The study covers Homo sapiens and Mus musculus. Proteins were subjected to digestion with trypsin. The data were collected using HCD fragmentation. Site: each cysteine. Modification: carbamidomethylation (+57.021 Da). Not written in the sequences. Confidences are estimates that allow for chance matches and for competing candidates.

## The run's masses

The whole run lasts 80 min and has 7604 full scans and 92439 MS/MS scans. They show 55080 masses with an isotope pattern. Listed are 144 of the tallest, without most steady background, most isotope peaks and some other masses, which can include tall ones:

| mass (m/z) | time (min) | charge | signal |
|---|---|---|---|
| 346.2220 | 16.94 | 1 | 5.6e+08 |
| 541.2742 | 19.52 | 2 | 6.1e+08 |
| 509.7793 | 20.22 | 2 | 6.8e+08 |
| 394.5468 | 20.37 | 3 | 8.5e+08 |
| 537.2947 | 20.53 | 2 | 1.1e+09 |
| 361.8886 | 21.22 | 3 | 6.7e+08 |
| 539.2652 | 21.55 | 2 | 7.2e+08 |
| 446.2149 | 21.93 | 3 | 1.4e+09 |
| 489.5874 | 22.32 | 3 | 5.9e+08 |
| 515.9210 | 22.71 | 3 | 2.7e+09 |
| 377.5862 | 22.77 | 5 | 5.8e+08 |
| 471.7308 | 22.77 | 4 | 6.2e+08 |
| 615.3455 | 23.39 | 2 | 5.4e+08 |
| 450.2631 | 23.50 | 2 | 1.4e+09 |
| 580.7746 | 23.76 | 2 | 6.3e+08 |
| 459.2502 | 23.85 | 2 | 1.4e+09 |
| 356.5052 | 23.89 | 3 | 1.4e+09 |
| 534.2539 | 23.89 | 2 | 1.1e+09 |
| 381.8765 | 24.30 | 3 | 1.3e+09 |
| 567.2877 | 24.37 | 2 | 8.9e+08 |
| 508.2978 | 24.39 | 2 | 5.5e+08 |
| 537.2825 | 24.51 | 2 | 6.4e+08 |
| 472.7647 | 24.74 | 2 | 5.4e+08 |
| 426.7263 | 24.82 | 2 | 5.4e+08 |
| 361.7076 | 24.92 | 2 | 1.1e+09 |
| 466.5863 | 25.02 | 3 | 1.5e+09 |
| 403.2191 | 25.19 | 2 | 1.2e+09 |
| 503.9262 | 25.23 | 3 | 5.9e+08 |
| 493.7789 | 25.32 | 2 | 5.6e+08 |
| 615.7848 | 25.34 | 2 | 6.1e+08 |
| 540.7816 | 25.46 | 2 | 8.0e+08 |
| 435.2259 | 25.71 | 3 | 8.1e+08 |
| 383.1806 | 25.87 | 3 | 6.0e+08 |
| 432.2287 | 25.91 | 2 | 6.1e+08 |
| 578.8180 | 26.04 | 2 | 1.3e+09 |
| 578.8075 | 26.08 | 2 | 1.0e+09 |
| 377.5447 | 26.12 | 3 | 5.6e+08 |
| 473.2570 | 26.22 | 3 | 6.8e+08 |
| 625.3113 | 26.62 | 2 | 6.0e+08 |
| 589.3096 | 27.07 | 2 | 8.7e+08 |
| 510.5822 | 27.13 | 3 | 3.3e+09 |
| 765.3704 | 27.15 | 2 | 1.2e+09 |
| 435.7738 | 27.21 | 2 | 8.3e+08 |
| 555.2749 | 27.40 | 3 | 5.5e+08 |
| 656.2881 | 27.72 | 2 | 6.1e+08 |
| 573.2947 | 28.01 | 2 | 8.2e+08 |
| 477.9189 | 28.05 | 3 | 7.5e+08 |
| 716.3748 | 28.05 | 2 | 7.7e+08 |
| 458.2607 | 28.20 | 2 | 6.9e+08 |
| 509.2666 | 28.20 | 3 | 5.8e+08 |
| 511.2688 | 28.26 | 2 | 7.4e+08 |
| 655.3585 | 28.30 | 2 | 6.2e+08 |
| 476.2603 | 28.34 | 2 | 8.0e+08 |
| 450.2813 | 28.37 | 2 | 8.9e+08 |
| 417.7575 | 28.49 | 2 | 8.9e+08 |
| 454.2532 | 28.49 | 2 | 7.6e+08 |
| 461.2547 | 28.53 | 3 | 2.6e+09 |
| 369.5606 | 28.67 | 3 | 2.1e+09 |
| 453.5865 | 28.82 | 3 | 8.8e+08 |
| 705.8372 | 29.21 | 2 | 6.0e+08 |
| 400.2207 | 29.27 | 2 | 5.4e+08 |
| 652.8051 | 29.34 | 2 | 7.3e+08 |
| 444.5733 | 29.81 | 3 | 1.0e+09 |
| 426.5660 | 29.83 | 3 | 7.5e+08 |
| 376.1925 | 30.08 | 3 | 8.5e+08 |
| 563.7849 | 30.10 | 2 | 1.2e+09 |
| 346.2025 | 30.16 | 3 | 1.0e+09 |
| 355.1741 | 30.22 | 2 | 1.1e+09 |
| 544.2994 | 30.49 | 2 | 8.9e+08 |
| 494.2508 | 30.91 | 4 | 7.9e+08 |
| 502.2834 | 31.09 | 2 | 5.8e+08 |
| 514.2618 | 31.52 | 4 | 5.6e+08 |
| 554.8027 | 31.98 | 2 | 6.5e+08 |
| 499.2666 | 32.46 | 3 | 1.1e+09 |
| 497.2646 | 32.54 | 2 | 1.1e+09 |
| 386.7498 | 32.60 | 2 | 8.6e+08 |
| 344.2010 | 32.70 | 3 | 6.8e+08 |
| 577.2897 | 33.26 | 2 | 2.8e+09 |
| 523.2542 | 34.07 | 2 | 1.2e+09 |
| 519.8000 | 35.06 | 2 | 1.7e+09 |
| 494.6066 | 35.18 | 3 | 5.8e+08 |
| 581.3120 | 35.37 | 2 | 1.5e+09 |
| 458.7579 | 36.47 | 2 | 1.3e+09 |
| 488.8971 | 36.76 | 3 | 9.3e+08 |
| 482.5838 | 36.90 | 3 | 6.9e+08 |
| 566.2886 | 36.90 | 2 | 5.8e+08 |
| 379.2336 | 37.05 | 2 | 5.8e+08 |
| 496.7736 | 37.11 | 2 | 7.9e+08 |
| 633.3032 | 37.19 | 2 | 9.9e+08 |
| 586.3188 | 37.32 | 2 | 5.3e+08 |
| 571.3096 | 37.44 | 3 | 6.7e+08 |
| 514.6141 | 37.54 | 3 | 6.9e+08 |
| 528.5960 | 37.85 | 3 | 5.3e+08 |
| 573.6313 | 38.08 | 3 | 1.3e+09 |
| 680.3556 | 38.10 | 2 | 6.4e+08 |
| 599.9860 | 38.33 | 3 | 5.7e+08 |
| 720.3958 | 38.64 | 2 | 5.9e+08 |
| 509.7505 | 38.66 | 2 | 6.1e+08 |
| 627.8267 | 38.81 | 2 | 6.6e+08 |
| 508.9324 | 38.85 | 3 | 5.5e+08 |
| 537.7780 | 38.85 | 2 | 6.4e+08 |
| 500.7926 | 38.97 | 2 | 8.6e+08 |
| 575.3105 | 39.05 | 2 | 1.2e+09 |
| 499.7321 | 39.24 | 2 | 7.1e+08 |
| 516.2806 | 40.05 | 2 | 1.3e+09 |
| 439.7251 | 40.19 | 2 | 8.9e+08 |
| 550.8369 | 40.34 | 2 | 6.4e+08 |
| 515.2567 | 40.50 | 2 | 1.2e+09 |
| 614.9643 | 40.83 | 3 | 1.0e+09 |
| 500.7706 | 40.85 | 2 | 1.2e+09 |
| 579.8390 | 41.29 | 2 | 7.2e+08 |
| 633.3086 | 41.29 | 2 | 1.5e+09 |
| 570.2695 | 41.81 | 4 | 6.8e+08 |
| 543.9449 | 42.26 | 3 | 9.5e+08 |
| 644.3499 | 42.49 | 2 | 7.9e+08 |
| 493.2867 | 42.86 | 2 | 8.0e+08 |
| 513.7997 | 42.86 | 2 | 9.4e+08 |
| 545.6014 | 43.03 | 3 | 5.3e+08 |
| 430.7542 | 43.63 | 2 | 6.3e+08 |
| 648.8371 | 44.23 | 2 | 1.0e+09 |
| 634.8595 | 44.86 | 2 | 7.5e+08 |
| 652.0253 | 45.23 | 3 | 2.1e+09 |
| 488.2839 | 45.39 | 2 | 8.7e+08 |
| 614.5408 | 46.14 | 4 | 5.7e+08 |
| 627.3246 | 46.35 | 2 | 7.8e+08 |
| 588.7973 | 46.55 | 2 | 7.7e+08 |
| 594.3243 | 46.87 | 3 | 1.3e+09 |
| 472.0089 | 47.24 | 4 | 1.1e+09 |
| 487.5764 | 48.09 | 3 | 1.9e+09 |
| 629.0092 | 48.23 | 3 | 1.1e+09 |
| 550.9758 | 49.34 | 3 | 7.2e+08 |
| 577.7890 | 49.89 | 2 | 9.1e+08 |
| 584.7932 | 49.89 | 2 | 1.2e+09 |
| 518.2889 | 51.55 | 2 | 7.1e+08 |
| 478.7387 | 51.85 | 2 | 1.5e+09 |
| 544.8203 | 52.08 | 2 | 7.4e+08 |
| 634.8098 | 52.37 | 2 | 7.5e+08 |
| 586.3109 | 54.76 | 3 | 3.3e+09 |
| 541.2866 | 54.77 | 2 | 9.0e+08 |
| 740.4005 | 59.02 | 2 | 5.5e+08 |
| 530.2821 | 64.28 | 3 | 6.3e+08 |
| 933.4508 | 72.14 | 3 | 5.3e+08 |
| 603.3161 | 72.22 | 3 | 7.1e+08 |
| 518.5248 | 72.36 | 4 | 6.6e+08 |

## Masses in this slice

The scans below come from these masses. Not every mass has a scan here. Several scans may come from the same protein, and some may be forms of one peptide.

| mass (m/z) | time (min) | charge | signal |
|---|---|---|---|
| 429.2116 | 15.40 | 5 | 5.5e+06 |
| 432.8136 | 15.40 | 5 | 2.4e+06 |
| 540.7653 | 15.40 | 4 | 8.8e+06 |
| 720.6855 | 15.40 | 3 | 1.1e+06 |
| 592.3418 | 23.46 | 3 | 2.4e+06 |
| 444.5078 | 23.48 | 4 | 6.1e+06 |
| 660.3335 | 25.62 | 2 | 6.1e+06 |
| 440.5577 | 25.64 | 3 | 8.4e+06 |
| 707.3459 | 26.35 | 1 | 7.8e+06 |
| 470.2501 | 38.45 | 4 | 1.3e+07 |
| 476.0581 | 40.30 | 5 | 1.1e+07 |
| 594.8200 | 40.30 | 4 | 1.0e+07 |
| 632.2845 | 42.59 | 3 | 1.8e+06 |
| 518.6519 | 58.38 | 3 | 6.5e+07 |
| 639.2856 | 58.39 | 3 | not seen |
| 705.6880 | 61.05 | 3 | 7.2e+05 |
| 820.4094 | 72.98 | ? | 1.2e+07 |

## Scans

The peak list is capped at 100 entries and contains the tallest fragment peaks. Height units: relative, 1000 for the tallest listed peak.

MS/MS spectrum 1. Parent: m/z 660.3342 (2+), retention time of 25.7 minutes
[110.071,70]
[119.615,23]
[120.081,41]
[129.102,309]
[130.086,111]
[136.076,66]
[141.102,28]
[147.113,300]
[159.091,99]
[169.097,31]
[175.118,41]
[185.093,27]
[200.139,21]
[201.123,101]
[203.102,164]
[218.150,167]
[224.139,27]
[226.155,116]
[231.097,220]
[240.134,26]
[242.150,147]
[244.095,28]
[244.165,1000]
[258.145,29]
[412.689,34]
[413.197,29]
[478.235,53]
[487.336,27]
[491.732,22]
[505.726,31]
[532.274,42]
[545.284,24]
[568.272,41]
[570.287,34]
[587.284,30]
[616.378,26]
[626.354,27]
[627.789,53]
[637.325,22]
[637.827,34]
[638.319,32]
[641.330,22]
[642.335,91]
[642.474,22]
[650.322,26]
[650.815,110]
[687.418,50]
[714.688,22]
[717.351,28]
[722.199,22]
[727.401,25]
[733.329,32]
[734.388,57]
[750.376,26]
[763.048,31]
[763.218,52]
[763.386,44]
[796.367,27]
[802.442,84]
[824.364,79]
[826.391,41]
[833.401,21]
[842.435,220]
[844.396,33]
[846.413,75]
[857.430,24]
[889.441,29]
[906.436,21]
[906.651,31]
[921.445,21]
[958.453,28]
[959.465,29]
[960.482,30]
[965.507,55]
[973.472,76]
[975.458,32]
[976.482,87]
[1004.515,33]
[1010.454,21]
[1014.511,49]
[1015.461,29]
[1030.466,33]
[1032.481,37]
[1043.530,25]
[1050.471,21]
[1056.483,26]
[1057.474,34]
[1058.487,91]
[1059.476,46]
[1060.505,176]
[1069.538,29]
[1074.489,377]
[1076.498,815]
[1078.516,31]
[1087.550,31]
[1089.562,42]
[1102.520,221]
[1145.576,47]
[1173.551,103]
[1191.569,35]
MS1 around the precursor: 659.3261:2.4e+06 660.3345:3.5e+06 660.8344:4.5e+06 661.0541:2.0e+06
Interpretation: LRENLTDMEAK
Posterior probability: 0.99
Fragment matches:
129.102 → y1-18
147.113 → y1
1102.520 → b9
842.435 → b7
218.150 → y2
130.086 → y1-17
1173.551 → b10
201.123 → y2-17
973.472 → b8
478.235 → y4
1032.481 → y9-18
587.284 → b10^2
626.354 → b5
727.401 → b6
200.139 → y2-18
921.445 → y8
1050.471 → y9

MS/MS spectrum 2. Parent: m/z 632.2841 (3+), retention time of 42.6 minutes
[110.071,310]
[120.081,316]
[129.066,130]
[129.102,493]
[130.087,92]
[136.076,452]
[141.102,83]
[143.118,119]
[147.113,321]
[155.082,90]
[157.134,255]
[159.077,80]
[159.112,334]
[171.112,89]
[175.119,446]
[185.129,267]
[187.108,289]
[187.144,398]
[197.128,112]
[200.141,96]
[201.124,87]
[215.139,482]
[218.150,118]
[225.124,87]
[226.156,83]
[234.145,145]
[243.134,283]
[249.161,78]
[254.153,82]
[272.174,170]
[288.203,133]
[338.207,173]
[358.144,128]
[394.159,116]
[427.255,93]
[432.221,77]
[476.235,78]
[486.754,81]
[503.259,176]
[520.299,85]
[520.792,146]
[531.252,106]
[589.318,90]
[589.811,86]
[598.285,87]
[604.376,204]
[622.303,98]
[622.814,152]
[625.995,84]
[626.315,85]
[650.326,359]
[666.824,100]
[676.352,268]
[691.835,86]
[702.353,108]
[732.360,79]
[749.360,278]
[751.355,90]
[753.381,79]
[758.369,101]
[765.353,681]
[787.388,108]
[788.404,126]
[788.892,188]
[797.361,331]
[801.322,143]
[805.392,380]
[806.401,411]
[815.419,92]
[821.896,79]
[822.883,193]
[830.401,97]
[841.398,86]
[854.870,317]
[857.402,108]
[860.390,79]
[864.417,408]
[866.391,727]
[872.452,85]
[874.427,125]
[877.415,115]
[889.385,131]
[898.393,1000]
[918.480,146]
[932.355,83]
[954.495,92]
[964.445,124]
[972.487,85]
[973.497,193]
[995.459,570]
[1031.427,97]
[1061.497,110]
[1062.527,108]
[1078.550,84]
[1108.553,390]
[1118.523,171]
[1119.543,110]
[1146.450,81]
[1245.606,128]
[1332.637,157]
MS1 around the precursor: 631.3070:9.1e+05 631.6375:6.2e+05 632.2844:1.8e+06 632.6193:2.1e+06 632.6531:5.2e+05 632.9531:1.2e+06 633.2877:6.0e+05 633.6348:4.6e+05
Interpretation: VSDNM(+15.99)SHLMVDFAQER
Posterior probability: 0.99
Fragment matches:
898.393 → y15^2
866.391 → y15-64^2
765.353 → y6
995.459 → y8
175.119 → y1
864.417 → y7
1108.553 → y9
650.326 → y5
159.112 → a2
797.361 → y13^2
854.870 → y14^2
120.081 → Imm-F
110.071 → Imm-H
187.108 → b2
503.259 → y4
1332.637 → y11
889.385 → y15-18^2
1245.606 → y10
394.159 → b7^2
666.824 → y11^2
1031.427 → b9
432.221 → y3

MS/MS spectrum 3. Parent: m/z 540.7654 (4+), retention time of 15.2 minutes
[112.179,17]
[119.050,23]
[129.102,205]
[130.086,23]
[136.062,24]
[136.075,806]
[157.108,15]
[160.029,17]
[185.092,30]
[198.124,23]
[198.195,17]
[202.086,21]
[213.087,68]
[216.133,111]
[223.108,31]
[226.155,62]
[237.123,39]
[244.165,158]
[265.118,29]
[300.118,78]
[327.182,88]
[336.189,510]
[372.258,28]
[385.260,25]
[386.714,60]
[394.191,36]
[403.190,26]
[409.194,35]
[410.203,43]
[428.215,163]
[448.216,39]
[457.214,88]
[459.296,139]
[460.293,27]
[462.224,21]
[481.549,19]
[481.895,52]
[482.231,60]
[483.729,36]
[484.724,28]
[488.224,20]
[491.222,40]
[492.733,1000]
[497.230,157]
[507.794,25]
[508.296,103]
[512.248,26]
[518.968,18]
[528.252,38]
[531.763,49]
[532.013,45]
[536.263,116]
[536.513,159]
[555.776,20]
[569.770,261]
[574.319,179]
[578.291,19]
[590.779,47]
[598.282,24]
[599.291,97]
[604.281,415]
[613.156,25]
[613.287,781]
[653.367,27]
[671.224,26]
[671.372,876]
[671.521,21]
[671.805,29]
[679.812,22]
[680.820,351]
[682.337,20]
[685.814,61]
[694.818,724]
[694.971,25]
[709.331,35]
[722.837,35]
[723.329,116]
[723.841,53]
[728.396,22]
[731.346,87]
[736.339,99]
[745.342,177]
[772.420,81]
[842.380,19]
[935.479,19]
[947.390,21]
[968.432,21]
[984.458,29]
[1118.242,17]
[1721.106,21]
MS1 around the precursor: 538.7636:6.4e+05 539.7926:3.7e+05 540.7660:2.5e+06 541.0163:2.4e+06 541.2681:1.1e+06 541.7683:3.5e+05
Interpretation: GRQDAGRQDPGSYTPDSKPK
Posterior probability: 0.99
Fragment matches:
492.733 → b9^2
671.372 → y6
136.075 → Imm-Y
613.287 → b12^2
694.818 → b13^2
336.189 → y6^2
604.281 → b12-18^2
569.770 → b11^2
129.102 → y1-18
574.319 → y5
745.342 → b14^2
428.215 → internal PDSK
536.513 → p-17^4
244.165 → y2
497.230 → b14^3
459.296 → y4
536.263 → p-18^4
216.133 → internal SK
736.339 → b14-18^2
457.214 → b4
327.182 → y6-18^2
772.420 → y7
300.118 → internal PDS
213.087 → internal DP
226.155 → y2-18
685.814 → b13-18^2
386.714 → y7^2
531.763 → y10-17^2
237.123 → internal YT-28
528.252 → b5
483.729 → b9-18^2
409.194 → b12^3
185.092 → internal DP-28
265.118 → internal YT
984.458 → b9
372.258 → y3
653.367 → y6-18
130.086 → y1-17
198.124 → internal SK-18
842.380 → b16-18^2
935.479 → y8

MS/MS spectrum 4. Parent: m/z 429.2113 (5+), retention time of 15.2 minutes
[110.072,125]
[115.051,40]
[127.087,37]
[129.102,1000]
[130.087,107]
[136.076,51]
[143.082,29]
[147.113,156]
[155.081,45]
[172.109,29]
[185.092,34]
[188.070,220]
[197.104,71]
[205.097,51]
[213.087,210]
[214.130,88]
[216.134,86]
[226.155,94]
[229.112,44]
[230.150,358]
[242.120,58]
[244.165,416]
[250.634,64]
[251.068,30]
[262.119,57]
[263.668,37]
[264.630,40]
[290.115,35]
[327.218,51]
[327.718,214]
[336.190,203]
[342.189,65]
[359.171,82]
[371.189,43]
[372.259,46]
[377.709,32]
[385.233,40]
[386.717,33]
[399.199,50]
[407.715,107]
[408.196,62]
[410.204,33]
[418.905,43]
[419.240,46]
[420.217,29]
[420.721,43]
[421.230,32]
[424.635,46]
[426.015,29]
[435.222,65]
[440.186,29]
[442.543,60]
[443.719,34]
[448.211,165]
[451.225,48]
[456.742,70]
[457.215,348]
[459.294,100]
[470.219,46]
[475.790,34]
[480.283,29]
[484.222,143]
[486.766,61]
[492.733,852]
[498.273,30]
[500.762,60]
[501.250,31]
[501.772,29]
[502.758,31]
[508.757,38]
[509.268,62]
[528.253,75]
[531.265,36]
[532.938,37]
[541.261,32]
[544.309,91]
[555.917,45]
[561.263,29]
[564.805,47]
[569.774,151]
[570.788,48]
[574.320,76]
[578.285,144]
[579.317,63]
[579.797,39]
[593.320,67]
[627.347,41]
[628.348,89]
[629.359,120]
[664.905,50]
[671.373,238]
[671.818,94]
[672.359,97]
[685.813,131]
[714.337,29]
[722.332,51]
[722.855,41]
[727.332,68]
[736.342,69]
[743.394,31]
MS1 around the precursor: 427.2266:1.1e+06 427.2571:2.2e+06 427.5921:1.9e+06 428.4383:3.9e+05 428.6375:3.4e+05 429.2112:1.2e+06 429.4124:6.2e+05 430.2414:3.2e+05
Against scan 3, this peptide measures about 18.01 Da lighter. Recurring here: scan 3's b11^2, y2, y3, y4, y5, y6, y6^2 and y7^2. Shifted by that mass, divided by the ion's charge: scan 3's b13^2 to 685.813, b14^2 to 736.342.
Interpretation: GRQDAGRQDPGS(-18.01)YTPDSKPK
Posterior probability: 0.70
Alternative assignments: GRQDAGRQDPGSYT(-18.01)PDSKPK (0.20)
Fragment matches (best match):
129.102 → y1-18
492.733 → b9^2
244.165 → y2
230.150 → y4^2
457.215 → b4
671.373 → y6
213.087 → internal DP
336.190 → y6^2
147.113 → y1
569.774 → b11^2
484.222 → b9-17^2
685.813 → b13^2
130.087 → y1-17
459.294 → y4
226.155 → y2-18
214.130 → b2
216.134 → internal SK
574.320 → y5
528.253 → b5
197.104 → b2-17
736.342 → b14^2
727.332 → b14-18^2
435.222 → b8^2
342.189 → b3
136.076 → Imm-Y
570.788 → y11-18^2
372.259 → y3
155.081 → internal PG
229.112 → b4^2
371.189 → b7^2
264.630 → b5^2
579.797 → y11^2
127.087 → internal PG-28
531.265 → y10^2
290.115 → internal GS(-18.01)Y
185.092 → internal DP-28
386.717 → y7^2
377.709 → y7-18^2
541.261 → b10^2
502.758 → y9^2
440.186 → b4-17
561.263 → b11-17^2

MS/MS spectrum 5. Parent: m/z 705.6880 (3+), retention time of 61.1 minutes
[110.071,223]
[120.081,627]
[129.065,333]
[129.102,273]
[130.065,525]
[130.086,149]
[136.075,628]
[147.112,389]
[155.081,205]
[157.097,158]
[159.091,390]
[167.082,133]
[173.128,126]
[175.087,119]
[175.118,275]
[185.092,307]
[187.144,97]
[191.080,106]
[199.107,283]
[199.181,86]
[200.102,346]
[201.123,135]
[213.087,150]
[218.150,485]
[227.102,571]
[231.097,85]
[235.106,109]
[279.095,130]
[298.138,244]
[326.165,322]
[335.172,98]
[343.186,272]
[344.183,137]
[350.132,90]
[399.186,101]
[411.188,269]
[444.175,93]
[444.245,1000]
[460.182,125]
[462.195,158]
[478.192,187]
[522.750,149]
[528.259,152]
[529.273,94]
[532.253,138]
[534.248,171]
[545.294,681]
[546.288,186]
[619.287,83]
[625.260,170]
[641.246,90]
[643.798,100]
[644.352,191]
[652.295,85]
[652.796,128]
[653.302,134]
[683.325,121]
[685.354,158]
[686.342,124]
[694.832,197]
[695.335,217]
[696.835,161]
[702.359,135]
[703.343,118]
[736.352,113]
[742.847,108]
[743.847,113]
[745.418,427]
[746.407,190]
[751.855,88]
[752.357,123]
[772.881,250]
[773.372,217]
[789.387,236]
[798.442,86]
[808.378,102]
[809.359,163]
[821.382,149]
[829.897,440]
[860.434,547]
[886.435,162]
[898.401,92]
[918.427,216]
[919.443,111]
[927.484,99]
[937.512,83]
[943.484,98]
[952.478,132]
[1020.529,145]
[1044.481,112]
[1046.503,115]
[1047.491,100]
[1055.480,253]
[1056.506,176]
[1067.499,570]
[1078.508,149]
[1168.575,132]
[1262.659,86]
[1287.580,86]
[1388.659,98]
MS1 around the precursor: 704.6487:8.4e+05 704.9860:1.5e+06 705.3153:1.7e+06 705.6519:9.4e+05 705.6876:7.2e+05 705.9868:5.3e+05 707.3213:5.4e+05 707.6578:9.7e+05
Interpretation: ETLLNGVGYLHEGLSPMER
Posterior probability: 0.99
Fragment matches:
136.075 → Imm-Y
829.897 → y15^2
326.165 → b3-18
175.118 → y1
1055.480 → y9
772.881 → y14^2
789.387 → y7
110.071 → Imm-H
695.335 → y12^2 13C
918.427 → y8
694.832 → y12^2
886.435 → y16^2
213.087 → b2-18
821.382 → y15-17^2
532.253 → y4
344.183 → b3
1168.575 → y10
1388.659 → y12
231.097 → b2
619.287 → y5

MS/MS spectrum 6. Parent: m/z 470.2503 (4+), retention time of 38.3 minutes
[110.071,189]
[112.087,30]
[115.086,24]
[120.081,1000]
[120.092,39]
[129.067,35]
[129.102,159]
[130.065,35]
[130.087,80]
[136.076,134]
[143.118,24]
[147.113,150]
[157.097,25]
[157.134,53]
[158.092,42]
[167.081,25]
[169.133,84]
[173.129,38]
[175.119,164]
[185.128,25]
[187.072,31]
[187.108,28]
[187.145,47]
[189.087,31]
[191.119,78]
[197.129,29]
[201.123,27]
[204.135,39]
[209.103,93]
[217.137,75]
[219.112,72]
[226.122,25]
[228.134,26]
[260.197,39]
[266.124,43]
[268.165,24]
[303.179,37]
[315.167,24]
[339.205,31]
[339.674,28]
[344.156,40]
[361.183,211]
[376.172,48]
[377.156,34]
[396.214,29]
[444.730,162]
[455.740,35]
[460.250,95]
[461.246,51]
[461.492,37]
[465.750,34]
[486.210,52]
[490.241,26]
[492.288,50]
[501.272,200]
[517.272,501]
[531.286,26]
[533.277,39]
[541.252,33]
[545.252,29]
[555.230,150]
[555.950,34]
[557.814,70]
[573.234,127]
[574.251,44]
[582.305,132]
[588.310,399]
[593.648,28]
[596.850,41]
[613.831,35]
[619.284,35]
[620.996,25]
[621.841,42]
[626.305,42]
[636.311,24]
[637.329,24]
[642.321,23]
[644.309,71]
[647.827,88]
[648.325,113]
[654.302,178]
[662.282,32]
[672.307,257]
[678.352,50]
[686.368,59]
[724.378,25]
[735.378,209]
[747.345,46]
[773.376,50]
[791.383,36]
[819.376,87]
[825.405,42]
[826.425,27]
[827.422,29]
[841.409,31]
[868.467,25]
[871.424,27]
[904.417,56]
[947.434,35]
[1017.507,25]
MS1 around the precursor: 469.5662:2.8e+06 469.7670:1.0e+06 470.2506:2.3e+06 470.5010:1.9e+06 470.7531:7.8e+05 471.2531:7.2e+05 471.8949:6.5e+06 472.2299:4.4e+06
Interpretation: QQHIEQLLAERDLER
Posterior probability: 0.99
Fragment matches:
501.272 → y8^2
110.071 → Imm-H
175.119 → y1
444.730 → y7^2
557.814 → y9^2
686.368 → y11^2
376.172 → b3-18
747.345 → b6-17
158.092 → y1-17
621.841 → y10^2
619.284 → b5-17
465.750 → p-18^4
377.156 → b3-17
112.087 → Imm-R-17
871.424 → y7-17
531.286 → b9^2
490.241 → b4-17
636.311 → b5

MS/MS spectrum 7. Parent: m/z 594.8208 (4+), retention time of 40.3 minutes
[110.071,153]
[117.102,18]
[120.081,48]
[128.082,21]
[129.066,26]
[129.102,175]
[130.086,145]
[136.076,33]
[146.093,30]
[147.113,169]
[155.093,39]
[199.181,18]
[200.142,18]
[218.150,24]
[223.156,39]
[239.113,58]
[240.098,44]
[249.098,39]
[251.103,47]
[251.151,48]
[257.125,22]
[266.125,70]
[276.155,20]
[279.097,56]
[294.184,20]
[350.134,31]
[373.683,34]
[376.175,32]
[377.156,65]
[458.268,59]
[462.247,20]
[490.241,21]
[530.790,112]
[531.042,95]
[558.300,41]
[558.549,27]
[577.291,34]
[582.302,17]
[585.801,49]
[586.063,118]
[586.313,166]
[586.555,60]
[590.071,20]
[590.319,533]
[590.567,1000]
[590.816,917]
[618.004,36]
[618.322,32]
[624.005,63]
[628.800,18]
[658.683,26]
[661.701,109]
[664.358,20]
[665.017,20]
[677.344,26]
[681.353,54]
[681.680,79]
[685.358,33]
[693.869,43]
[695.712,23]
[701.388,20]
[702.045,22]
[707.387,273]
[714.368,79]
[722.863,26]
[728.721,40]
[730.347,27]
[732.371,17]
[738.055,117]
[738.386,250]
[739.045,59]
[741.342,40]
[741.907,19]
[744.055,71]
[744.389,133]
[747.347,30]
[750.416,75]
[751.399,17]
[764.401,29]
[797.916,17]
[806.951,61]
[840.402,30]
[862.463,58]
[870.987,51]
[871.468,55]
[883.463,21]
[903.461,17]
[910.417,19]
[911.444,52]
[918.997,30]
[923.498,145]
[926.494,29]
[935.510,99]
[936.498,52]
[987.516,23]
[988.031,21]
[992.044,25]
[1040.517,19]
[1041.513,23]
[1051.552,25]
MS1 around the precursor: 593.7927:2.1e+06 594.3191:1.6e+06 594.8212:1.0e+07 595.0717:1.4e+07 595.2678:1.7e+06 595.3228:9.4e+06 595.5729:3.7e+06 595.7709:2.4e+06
Relative to scan 6, this peptide measures about 498.28 Da heavier. Shifted by that mass, divided by the ion's charge: that scan's y7^2 to 693.869 (y12^2 here), y8^2 to 750.416 (y13^2 here), y9^2 to 806.951 (y14^2 here), y10^2 to 870.987 (y15^2 here), y11^2 to 935.510 (y16^2 here).
Interpretation: QQHIEQLLAERDLERAEVAK
Posterior probability: 0.99
Fragment matches:
590.567 → p-17^4
590.816 → p-17^4 13C
590.319 → p-18^4
707.387 → y18^3
129.102 → y1-18
147.113 → y1
110.071 → Imm-H
130.086 → y1-17
744.389 → b19^3 13C
530.790 → y18^4
661.701 → y17^3
935.510 → y16^2
531.042 → y18^4 13C
750.416 → y13^2
744.055 → b19^3
266.125 → internal QH
377.156 → b3-17
624.005 → y16^3
806.951 → y14^2
458.268 → y8^2
239.113 → b2-18
862.463 → y15-17^2
870.987 → y15^2
251.151 → internal HI
240.098 → b2-17
693.869 → y12^2
223.156 → internal HI-28
373.683 → b6-18^2
685.358 → y12-17^2
376.175 → b3-18
747.347 → b6-17
926.494 → y16-18^2
722.863 → b12-17^2
992.044 → y17^2
218.150 → y2
257.125 → b2
490.241 → b4-17
741.907 → y13-17^2

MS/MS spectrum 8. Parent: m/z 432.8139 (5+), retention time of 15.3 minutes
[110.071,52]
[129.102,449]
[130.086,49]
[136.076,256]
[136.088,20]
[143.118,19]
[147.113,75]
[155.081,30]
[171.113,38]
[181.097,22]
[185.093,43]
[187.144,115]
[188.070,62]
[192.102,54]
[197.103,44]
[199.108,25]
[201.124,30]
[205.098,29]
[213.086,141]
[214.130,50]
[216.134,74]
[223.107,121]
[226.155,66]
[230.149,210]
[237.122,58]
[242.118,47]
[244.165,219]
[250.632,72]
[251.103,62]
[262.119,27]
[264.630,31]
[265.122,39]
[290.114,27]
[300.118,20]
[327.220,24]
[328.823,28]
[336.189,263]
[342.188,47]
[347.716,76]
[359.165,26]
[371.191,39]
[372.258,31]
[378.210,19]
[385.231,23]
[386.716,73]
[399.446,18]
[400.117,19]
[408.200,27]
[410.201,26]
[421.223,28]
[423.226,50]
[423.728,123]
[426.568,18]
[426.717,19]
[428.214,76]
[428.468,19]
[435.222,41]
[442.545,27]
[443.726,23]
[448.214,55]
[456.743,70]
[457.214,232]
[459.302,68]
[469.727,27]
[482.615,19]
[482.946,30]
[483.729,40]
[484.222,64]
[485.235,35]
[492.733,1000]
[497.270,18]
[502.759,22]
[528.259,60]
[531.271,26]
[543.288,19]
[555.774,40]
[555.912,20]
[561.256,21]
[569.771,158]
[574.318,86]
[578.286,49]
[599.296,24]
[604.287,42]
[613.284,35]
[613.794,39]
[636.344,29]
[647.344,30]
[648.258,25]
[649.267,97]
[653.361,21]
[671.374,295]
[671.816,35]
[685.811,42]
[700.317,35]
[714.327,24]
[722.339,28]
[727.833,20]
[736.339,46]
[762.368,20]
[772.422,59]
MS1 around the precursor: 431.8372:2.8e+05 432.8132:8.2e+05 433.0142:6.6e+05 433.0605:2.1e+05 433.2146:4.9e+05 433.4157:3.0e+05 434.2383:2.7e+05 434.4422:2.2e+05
Same neutral mass as scan 3, at another charge and at about the same time. Shared peaks include scan 3's b12^2, y2, y3, y5, y6, y6^2, y7 and y7^2.
Interpretation: GRQDAGRQDPGSYTPDSKPK
Posterior probability: 0.99
Fragment matches:
492.733 → b9^2
129.102 → y1-18
671.374 → y6
336.189 → y6^2
136.076 → Imm-Y
457.214 → b4
244.165 → y2
230.149 → y4^2
569.771 → b11^2
213.086 → internal DP
223.107 → internal SY-28
574.318 → y5
428.214 → internal PDSK
147.113 → y1
216.134 → internal SK
386.716 → y7^2
226.155 → y2-18
484.222 → b9-17^2
251.103 → internal SY
528.259 → b5
772.422 → y7
214.130 → b2
130.086 → y1-17
342.188 → b3
736.339 → b14-18^2
197.103 → b2-17
185.093 → internal DP-28
604.287 → b12-18^2
685.811 → b13-18^2
435.222 → b8^2
483.729 → b9-18^2
371.191 → b7^2
171.113 → internal TP-28
613.284 → b12^2
264.630 → b5^2
372.258 → y3
155.081 → internal PG
328.823 → b9^3
531.271 → y10-18^2
199.108 → internal TP
181.097 → internal TP-18
502.759 → y9-18^2
561.256 → b11-17^2
653.361 → y6-18
300.118 → internal PDS

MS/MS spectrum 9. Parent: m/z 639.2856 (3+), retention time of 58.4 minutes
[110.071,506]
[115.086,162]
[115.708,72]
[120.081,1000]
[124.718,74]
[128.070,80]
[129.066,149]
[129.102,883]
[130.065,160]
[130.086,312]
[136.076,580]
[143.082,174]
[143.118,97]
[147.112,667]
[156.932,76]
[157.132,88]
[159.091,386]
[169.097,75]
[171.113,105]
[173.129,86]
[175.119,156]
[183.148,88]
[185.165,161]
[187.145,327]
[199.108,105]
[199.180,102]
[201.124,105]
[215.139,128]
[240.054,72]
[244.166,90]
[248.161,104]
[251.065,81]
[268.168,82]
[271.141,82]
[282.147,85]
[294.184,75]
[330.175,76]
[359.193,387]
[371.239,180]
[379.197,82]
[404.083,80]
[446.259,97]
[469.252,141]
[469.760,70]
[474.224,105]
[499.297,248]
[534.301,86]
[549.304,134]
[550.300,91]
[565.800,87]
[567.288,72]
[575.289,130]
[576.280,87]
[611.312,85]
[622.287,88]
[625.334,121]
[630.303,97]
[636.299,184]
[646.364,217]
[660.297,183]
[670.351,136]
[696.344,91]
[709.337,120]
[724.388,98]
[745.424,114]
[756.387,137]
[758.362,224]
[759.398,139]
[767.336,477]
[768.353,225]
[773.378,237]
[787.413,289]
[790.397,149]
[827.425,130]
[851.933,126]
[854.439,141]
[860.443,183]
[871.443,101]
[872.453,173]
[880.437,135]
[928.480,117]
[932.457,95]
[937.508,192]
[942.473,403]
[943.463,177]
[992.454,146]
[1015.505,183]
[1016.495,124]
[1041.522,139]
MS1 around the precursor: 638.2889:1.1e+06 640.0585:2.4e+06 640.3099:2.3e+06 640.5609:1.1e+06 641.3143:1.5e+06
Interpretation: AAQTAEDAM(+15.99)QIMEQMTK with an M+3 precursor
Posterior probability: 0.70
Alternative assignments: AAQTAEDAM(+15.99)Q(+0.98)IMEQMTK with an M+2 precursor (0.15)
Fragment matches (best match):
129.102 → y1-18
147.112 → y1
767.336 → y6
130.086 → y1-17
636.299 → y5
143.082 → b2
115.086 → a2
880.437 → y7
248.161 → y2
271.141 → b3
379.197 → y3

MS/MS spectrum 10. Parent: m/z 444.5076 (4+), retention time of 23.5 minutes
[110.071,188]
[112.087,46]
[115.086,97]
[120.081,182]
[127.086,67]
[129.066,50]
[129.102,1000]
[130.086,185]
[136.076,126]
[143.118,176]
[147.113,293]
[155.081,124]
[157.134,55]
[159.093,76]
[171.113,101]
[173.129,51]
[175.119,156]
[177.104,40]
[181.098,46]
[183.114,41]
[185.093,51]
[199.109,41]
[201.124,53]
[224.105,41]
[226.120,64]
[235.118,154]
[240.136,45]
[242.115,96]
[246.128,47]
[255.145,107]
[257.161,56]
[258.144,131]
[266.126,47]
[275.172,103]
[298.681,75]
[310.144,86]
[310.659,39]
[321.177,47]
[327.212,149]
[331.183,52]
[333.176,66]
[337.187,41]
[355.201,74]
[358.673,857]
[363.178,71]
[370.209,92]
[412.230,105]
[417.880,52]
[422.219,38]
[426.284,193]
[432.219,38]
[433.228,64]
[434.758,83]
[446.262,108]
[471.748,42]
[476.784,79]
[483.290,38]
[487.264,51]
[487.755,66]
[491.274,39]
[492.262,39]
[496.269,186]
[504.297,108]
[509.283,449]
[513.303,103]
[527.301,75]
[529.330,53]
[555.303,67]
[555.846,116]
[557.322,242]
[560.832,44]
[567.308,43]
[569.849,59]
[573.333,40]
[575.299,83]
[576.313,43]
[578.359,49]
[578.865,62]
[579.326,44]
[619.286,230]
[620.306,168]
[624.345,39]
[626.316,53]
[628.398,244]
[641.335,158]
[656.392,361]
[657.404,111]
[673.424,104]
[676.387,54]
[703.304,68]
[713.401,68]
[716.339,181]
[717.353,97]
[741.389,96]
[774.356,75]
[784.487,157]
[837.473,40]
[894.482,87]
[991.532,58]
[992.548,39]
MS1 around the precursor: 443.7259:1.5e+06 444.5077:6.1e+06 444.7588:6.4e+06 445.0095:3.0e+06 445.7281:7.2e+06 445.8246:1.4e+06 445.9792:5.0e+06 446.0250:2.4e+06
Interpretation: RGLVMVKPGSIQPHQK
Posterior probability: 0.99
Fragment matches:
129.102 → y1-18
509.283 → y4
656.392 → b6
147.113 → y1
628.398 → a6
557.322 → b5
426.284 → b4
110.071 → Imm-H
496.269 → y9^2
130.086 → y1-17
784.487 → b7
327.212 → b3
258.144 → y2-17
504.297 → b10-18^2
255.145 → y4^2
412.230 → y3
513.303 → b10^2
275.172 → y2
242.115 → internal PGS
370.209 → internal KPGS
894.482 → y8
355.201 → internal PGSI
363.178 → internal QPH
487.755 → y9-17^2
569.849 → b11^2
991.532 → y9
257.161 → y2-18
529.330 → a5
331.183 → y9^3
487.264 → y9-18^2
112.087 → Imm-R-17
560.832 → b11-18^2
224.105 → internal PGS-18
492.262 → y4-17
491.274 → y4-18
310.659 → y5-17^2

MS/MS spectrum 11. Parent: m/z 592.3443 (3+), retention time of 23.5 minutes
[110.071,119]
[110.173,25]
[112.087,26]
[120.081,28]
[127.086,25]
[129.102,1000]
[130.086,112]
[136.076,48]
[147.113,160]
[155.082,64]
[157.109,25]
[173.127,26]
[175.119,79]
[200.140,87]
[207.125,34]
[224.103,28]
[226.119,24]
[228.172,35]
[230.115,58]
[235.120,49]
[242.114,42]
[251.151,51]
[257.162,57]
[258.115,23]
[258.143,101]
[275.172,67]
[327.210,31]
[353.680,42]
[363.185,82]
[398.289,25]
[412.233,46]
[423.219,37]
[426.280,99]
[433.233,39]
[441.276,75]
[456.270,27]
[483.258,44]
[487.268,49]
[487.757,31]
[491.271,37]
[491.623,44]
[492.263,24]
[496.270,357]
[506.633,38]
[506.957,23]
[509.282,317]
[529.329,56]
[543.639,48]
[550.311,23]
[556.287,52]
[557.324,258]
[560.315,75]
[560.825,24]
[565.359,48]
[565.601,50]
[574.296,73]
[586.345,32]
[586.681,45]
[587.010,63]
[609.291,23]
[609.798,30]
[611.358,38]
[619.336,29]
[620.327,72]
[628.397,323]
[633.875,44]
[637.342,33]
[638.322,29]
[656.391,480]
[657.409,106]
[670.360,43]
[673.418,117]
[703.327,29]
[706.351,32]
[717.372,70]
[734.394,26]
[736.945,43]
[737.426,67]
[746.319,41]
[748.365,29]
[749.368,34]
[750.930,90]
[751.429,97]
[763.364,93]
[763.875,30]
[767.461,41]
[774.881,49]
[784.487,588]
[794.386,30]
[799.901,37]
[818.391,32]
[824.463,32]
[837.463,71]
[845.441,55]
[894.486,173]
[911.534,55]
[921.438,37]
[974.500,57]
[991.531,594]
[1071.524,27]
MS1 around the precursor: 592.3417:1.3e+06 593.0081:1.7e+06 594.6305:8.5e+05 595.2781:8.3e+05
Same neutral mass as scan 10, in a different charge state and at about the same time. Recurring here: that scan's b7, y1, y2, y3, y4, y8, y9 and y9^2.
Interpretation: RGLVMVKPGSIQPHQK
Posterior probability: 0.90
Fragment matches:
129.102 → y1-18
991.531 → y9
784.487 → b7
656.391 → b6
496.270 → y9^2
628.397 → a6
509.282 → y4
557.324 → b5
894.486 → y8
147.113 → y1
110.071 → Imm-H
130.086 → y1-17
258.143 → y2-17
426.280 → b4
751.429 → b14^2 13C
750.930 → b14^2
441.276 → b8^2
560.315 → y10^2
837.463 → y7
275.172 → y2
155.082 → internal PG
257.162 → y2-18
974.500 → y9-17
529.329 → a5
487.268 → y9-18^2
235.120 → internal PH
412.233 → y3
586.681 → p-18^3 13C
483.258 → internal PGSIQ
633.875 → b12^2
242.114 → internal PGS
767.461 → b7-17
491.271 → y4-18
228.172 → internal VK
207.125 → internal PH-28
637.342 → y5
586.345 → p-18^3
327.210 → b3
487.757 → y9-17^2
224.103 → internal PGS-18
112.087 → Imm-R-17
127.086 → internal PG-28
398.289 → a4
226.119 → internal QP
492.263 → y4-17

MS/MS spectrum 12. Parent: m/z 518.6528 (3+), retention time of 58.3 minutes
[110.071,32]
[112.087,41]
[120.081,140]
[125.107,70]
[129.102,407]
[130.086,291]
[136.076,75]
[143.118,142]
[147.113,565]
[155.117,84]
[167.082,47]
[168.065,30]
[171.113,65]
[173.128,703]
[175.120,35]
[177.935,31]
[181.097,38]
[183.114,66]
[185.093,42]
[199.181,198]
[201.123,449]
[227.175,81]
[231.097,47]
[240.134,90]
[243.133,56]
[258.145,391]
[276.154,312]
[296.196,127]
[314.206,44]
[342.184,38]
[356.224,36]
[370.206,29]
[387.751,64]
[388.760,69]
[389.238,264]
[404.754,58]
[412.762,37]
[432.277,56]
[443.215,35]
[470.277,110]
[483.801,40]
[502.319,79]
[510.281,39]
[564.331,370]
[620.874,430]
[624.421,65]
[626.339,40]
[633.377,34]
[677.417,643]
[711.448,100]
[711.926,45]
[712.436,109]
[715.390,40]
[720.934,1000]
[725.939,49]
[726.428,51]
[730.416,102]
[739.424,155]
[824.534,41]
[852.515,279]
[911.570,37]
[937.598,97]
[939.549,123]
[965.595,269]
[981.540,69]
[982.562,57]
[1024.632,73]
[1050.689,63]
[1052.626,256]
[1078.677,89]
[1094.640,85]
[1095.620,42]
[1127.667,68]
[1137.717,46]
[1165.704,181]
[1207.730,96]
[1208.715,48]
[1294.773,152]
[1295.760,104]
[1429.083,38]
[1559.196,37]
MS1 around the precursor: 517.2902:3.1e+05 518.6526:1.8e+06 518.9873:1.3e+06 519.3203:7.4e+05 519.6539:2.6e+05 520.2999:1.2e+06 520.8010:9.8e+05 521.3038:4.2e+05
Interpretation: LSLILRQPMILEK
Posterior probability: 0.99
Fragment matches:
720.934 → y12^2
173.128 → a2
677.417 → y11^2
147.113 → y1
201.123 → b2
620.874 → y10^2
129.102 → y1-18
258.145 → y2-18
564.331 → y9^2
276.154 → y2
130.086 → y1-17
389.238 → y3
1052.626 → b9
199.181 → internal LI-28
1165.704 → b10
296.196 → b3-18
730.416 → y6
227.175 → internal LI
502.319 → y4
1024.632 → a9
1127.667 → y9
183.114 → b2-18
243.133 → internal LE
1137.717 → a10
711.926 → y12-18^2
314.206 → b3
824.534 → b7
112.087 → Imm-R-17
342.184 → internal PMI

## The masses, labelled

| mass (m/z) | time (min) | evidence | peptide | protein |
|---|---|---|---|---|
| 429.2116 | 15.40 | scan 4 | GRQDAGRQDPGS(-18.01)YTPDSKPK (site uncertain) | Mlc1 |
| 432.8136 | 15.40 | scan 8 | GRQDAGRQDPGSYTPDSKPK | Mlc1 |
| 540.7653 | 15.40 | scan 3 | GRQDAGRQDPGSYTPDSKPK | Mlc1 |
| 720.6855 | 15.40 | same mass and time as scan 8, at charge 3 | GRQDAGRQDPGSYTPDSKPK | Mlc1 |
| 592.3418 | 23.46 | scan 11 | RGLVMVKPGSIQPHQK | Tufm |
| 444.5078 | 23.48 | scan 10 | RGLVMVKPGSIQPHQK | Tufm |
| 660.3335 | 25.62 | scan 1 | LRENLTDMEAK | Clip1 |
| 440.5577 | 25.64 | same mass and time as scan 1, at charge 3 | LRENLTDMEAK | Clip1 |
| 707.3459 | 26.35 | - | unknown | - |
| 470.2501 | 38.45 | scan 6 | QQHIEQLLAERDLER | Clip1 (or a close relative) |
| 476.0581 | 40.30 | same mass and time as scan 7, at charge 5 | QQHIEQLLAERDLERAEVAK | Clip1 (or a close relative) |
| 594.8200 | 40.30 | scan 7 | QQHIEQLLAERDLERAEVAK | Clip1 (or a close relative) |
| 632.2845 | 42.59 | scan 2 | VSDNM(+15.99)SHLMVDFAQER | Fsd1 |
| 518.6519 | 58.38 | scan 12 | LSLILRQPMILEK | Tufm |
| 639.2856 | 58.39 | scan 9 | AAQTAEDAM(+15.99)QIMEQMTK with an M+3 precursor (uncertain) | Clip1 |
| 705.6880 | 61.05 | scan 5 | ETLLNGVGYLHEGLSPMER | Snrnp200 |
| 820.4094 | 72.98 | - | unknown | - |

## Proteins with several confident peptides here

- Scans 1, 6, 7 and 9: 4 peptides of CAP-Gly domain-containing linker protein 1 (Clip1, Q922J3). These scans cover residues 360-379, 851-861 and 1037-1053 of its 1391 residues. 2 of the peptides could also come from a close relative.
- Scans 10, 11 and 12: 2 peptides of Elongation factor Tu, mitochondrial (Tufm, Q8BFR5). These scans cover residues 336-351 and 406-418 of its 452 residues.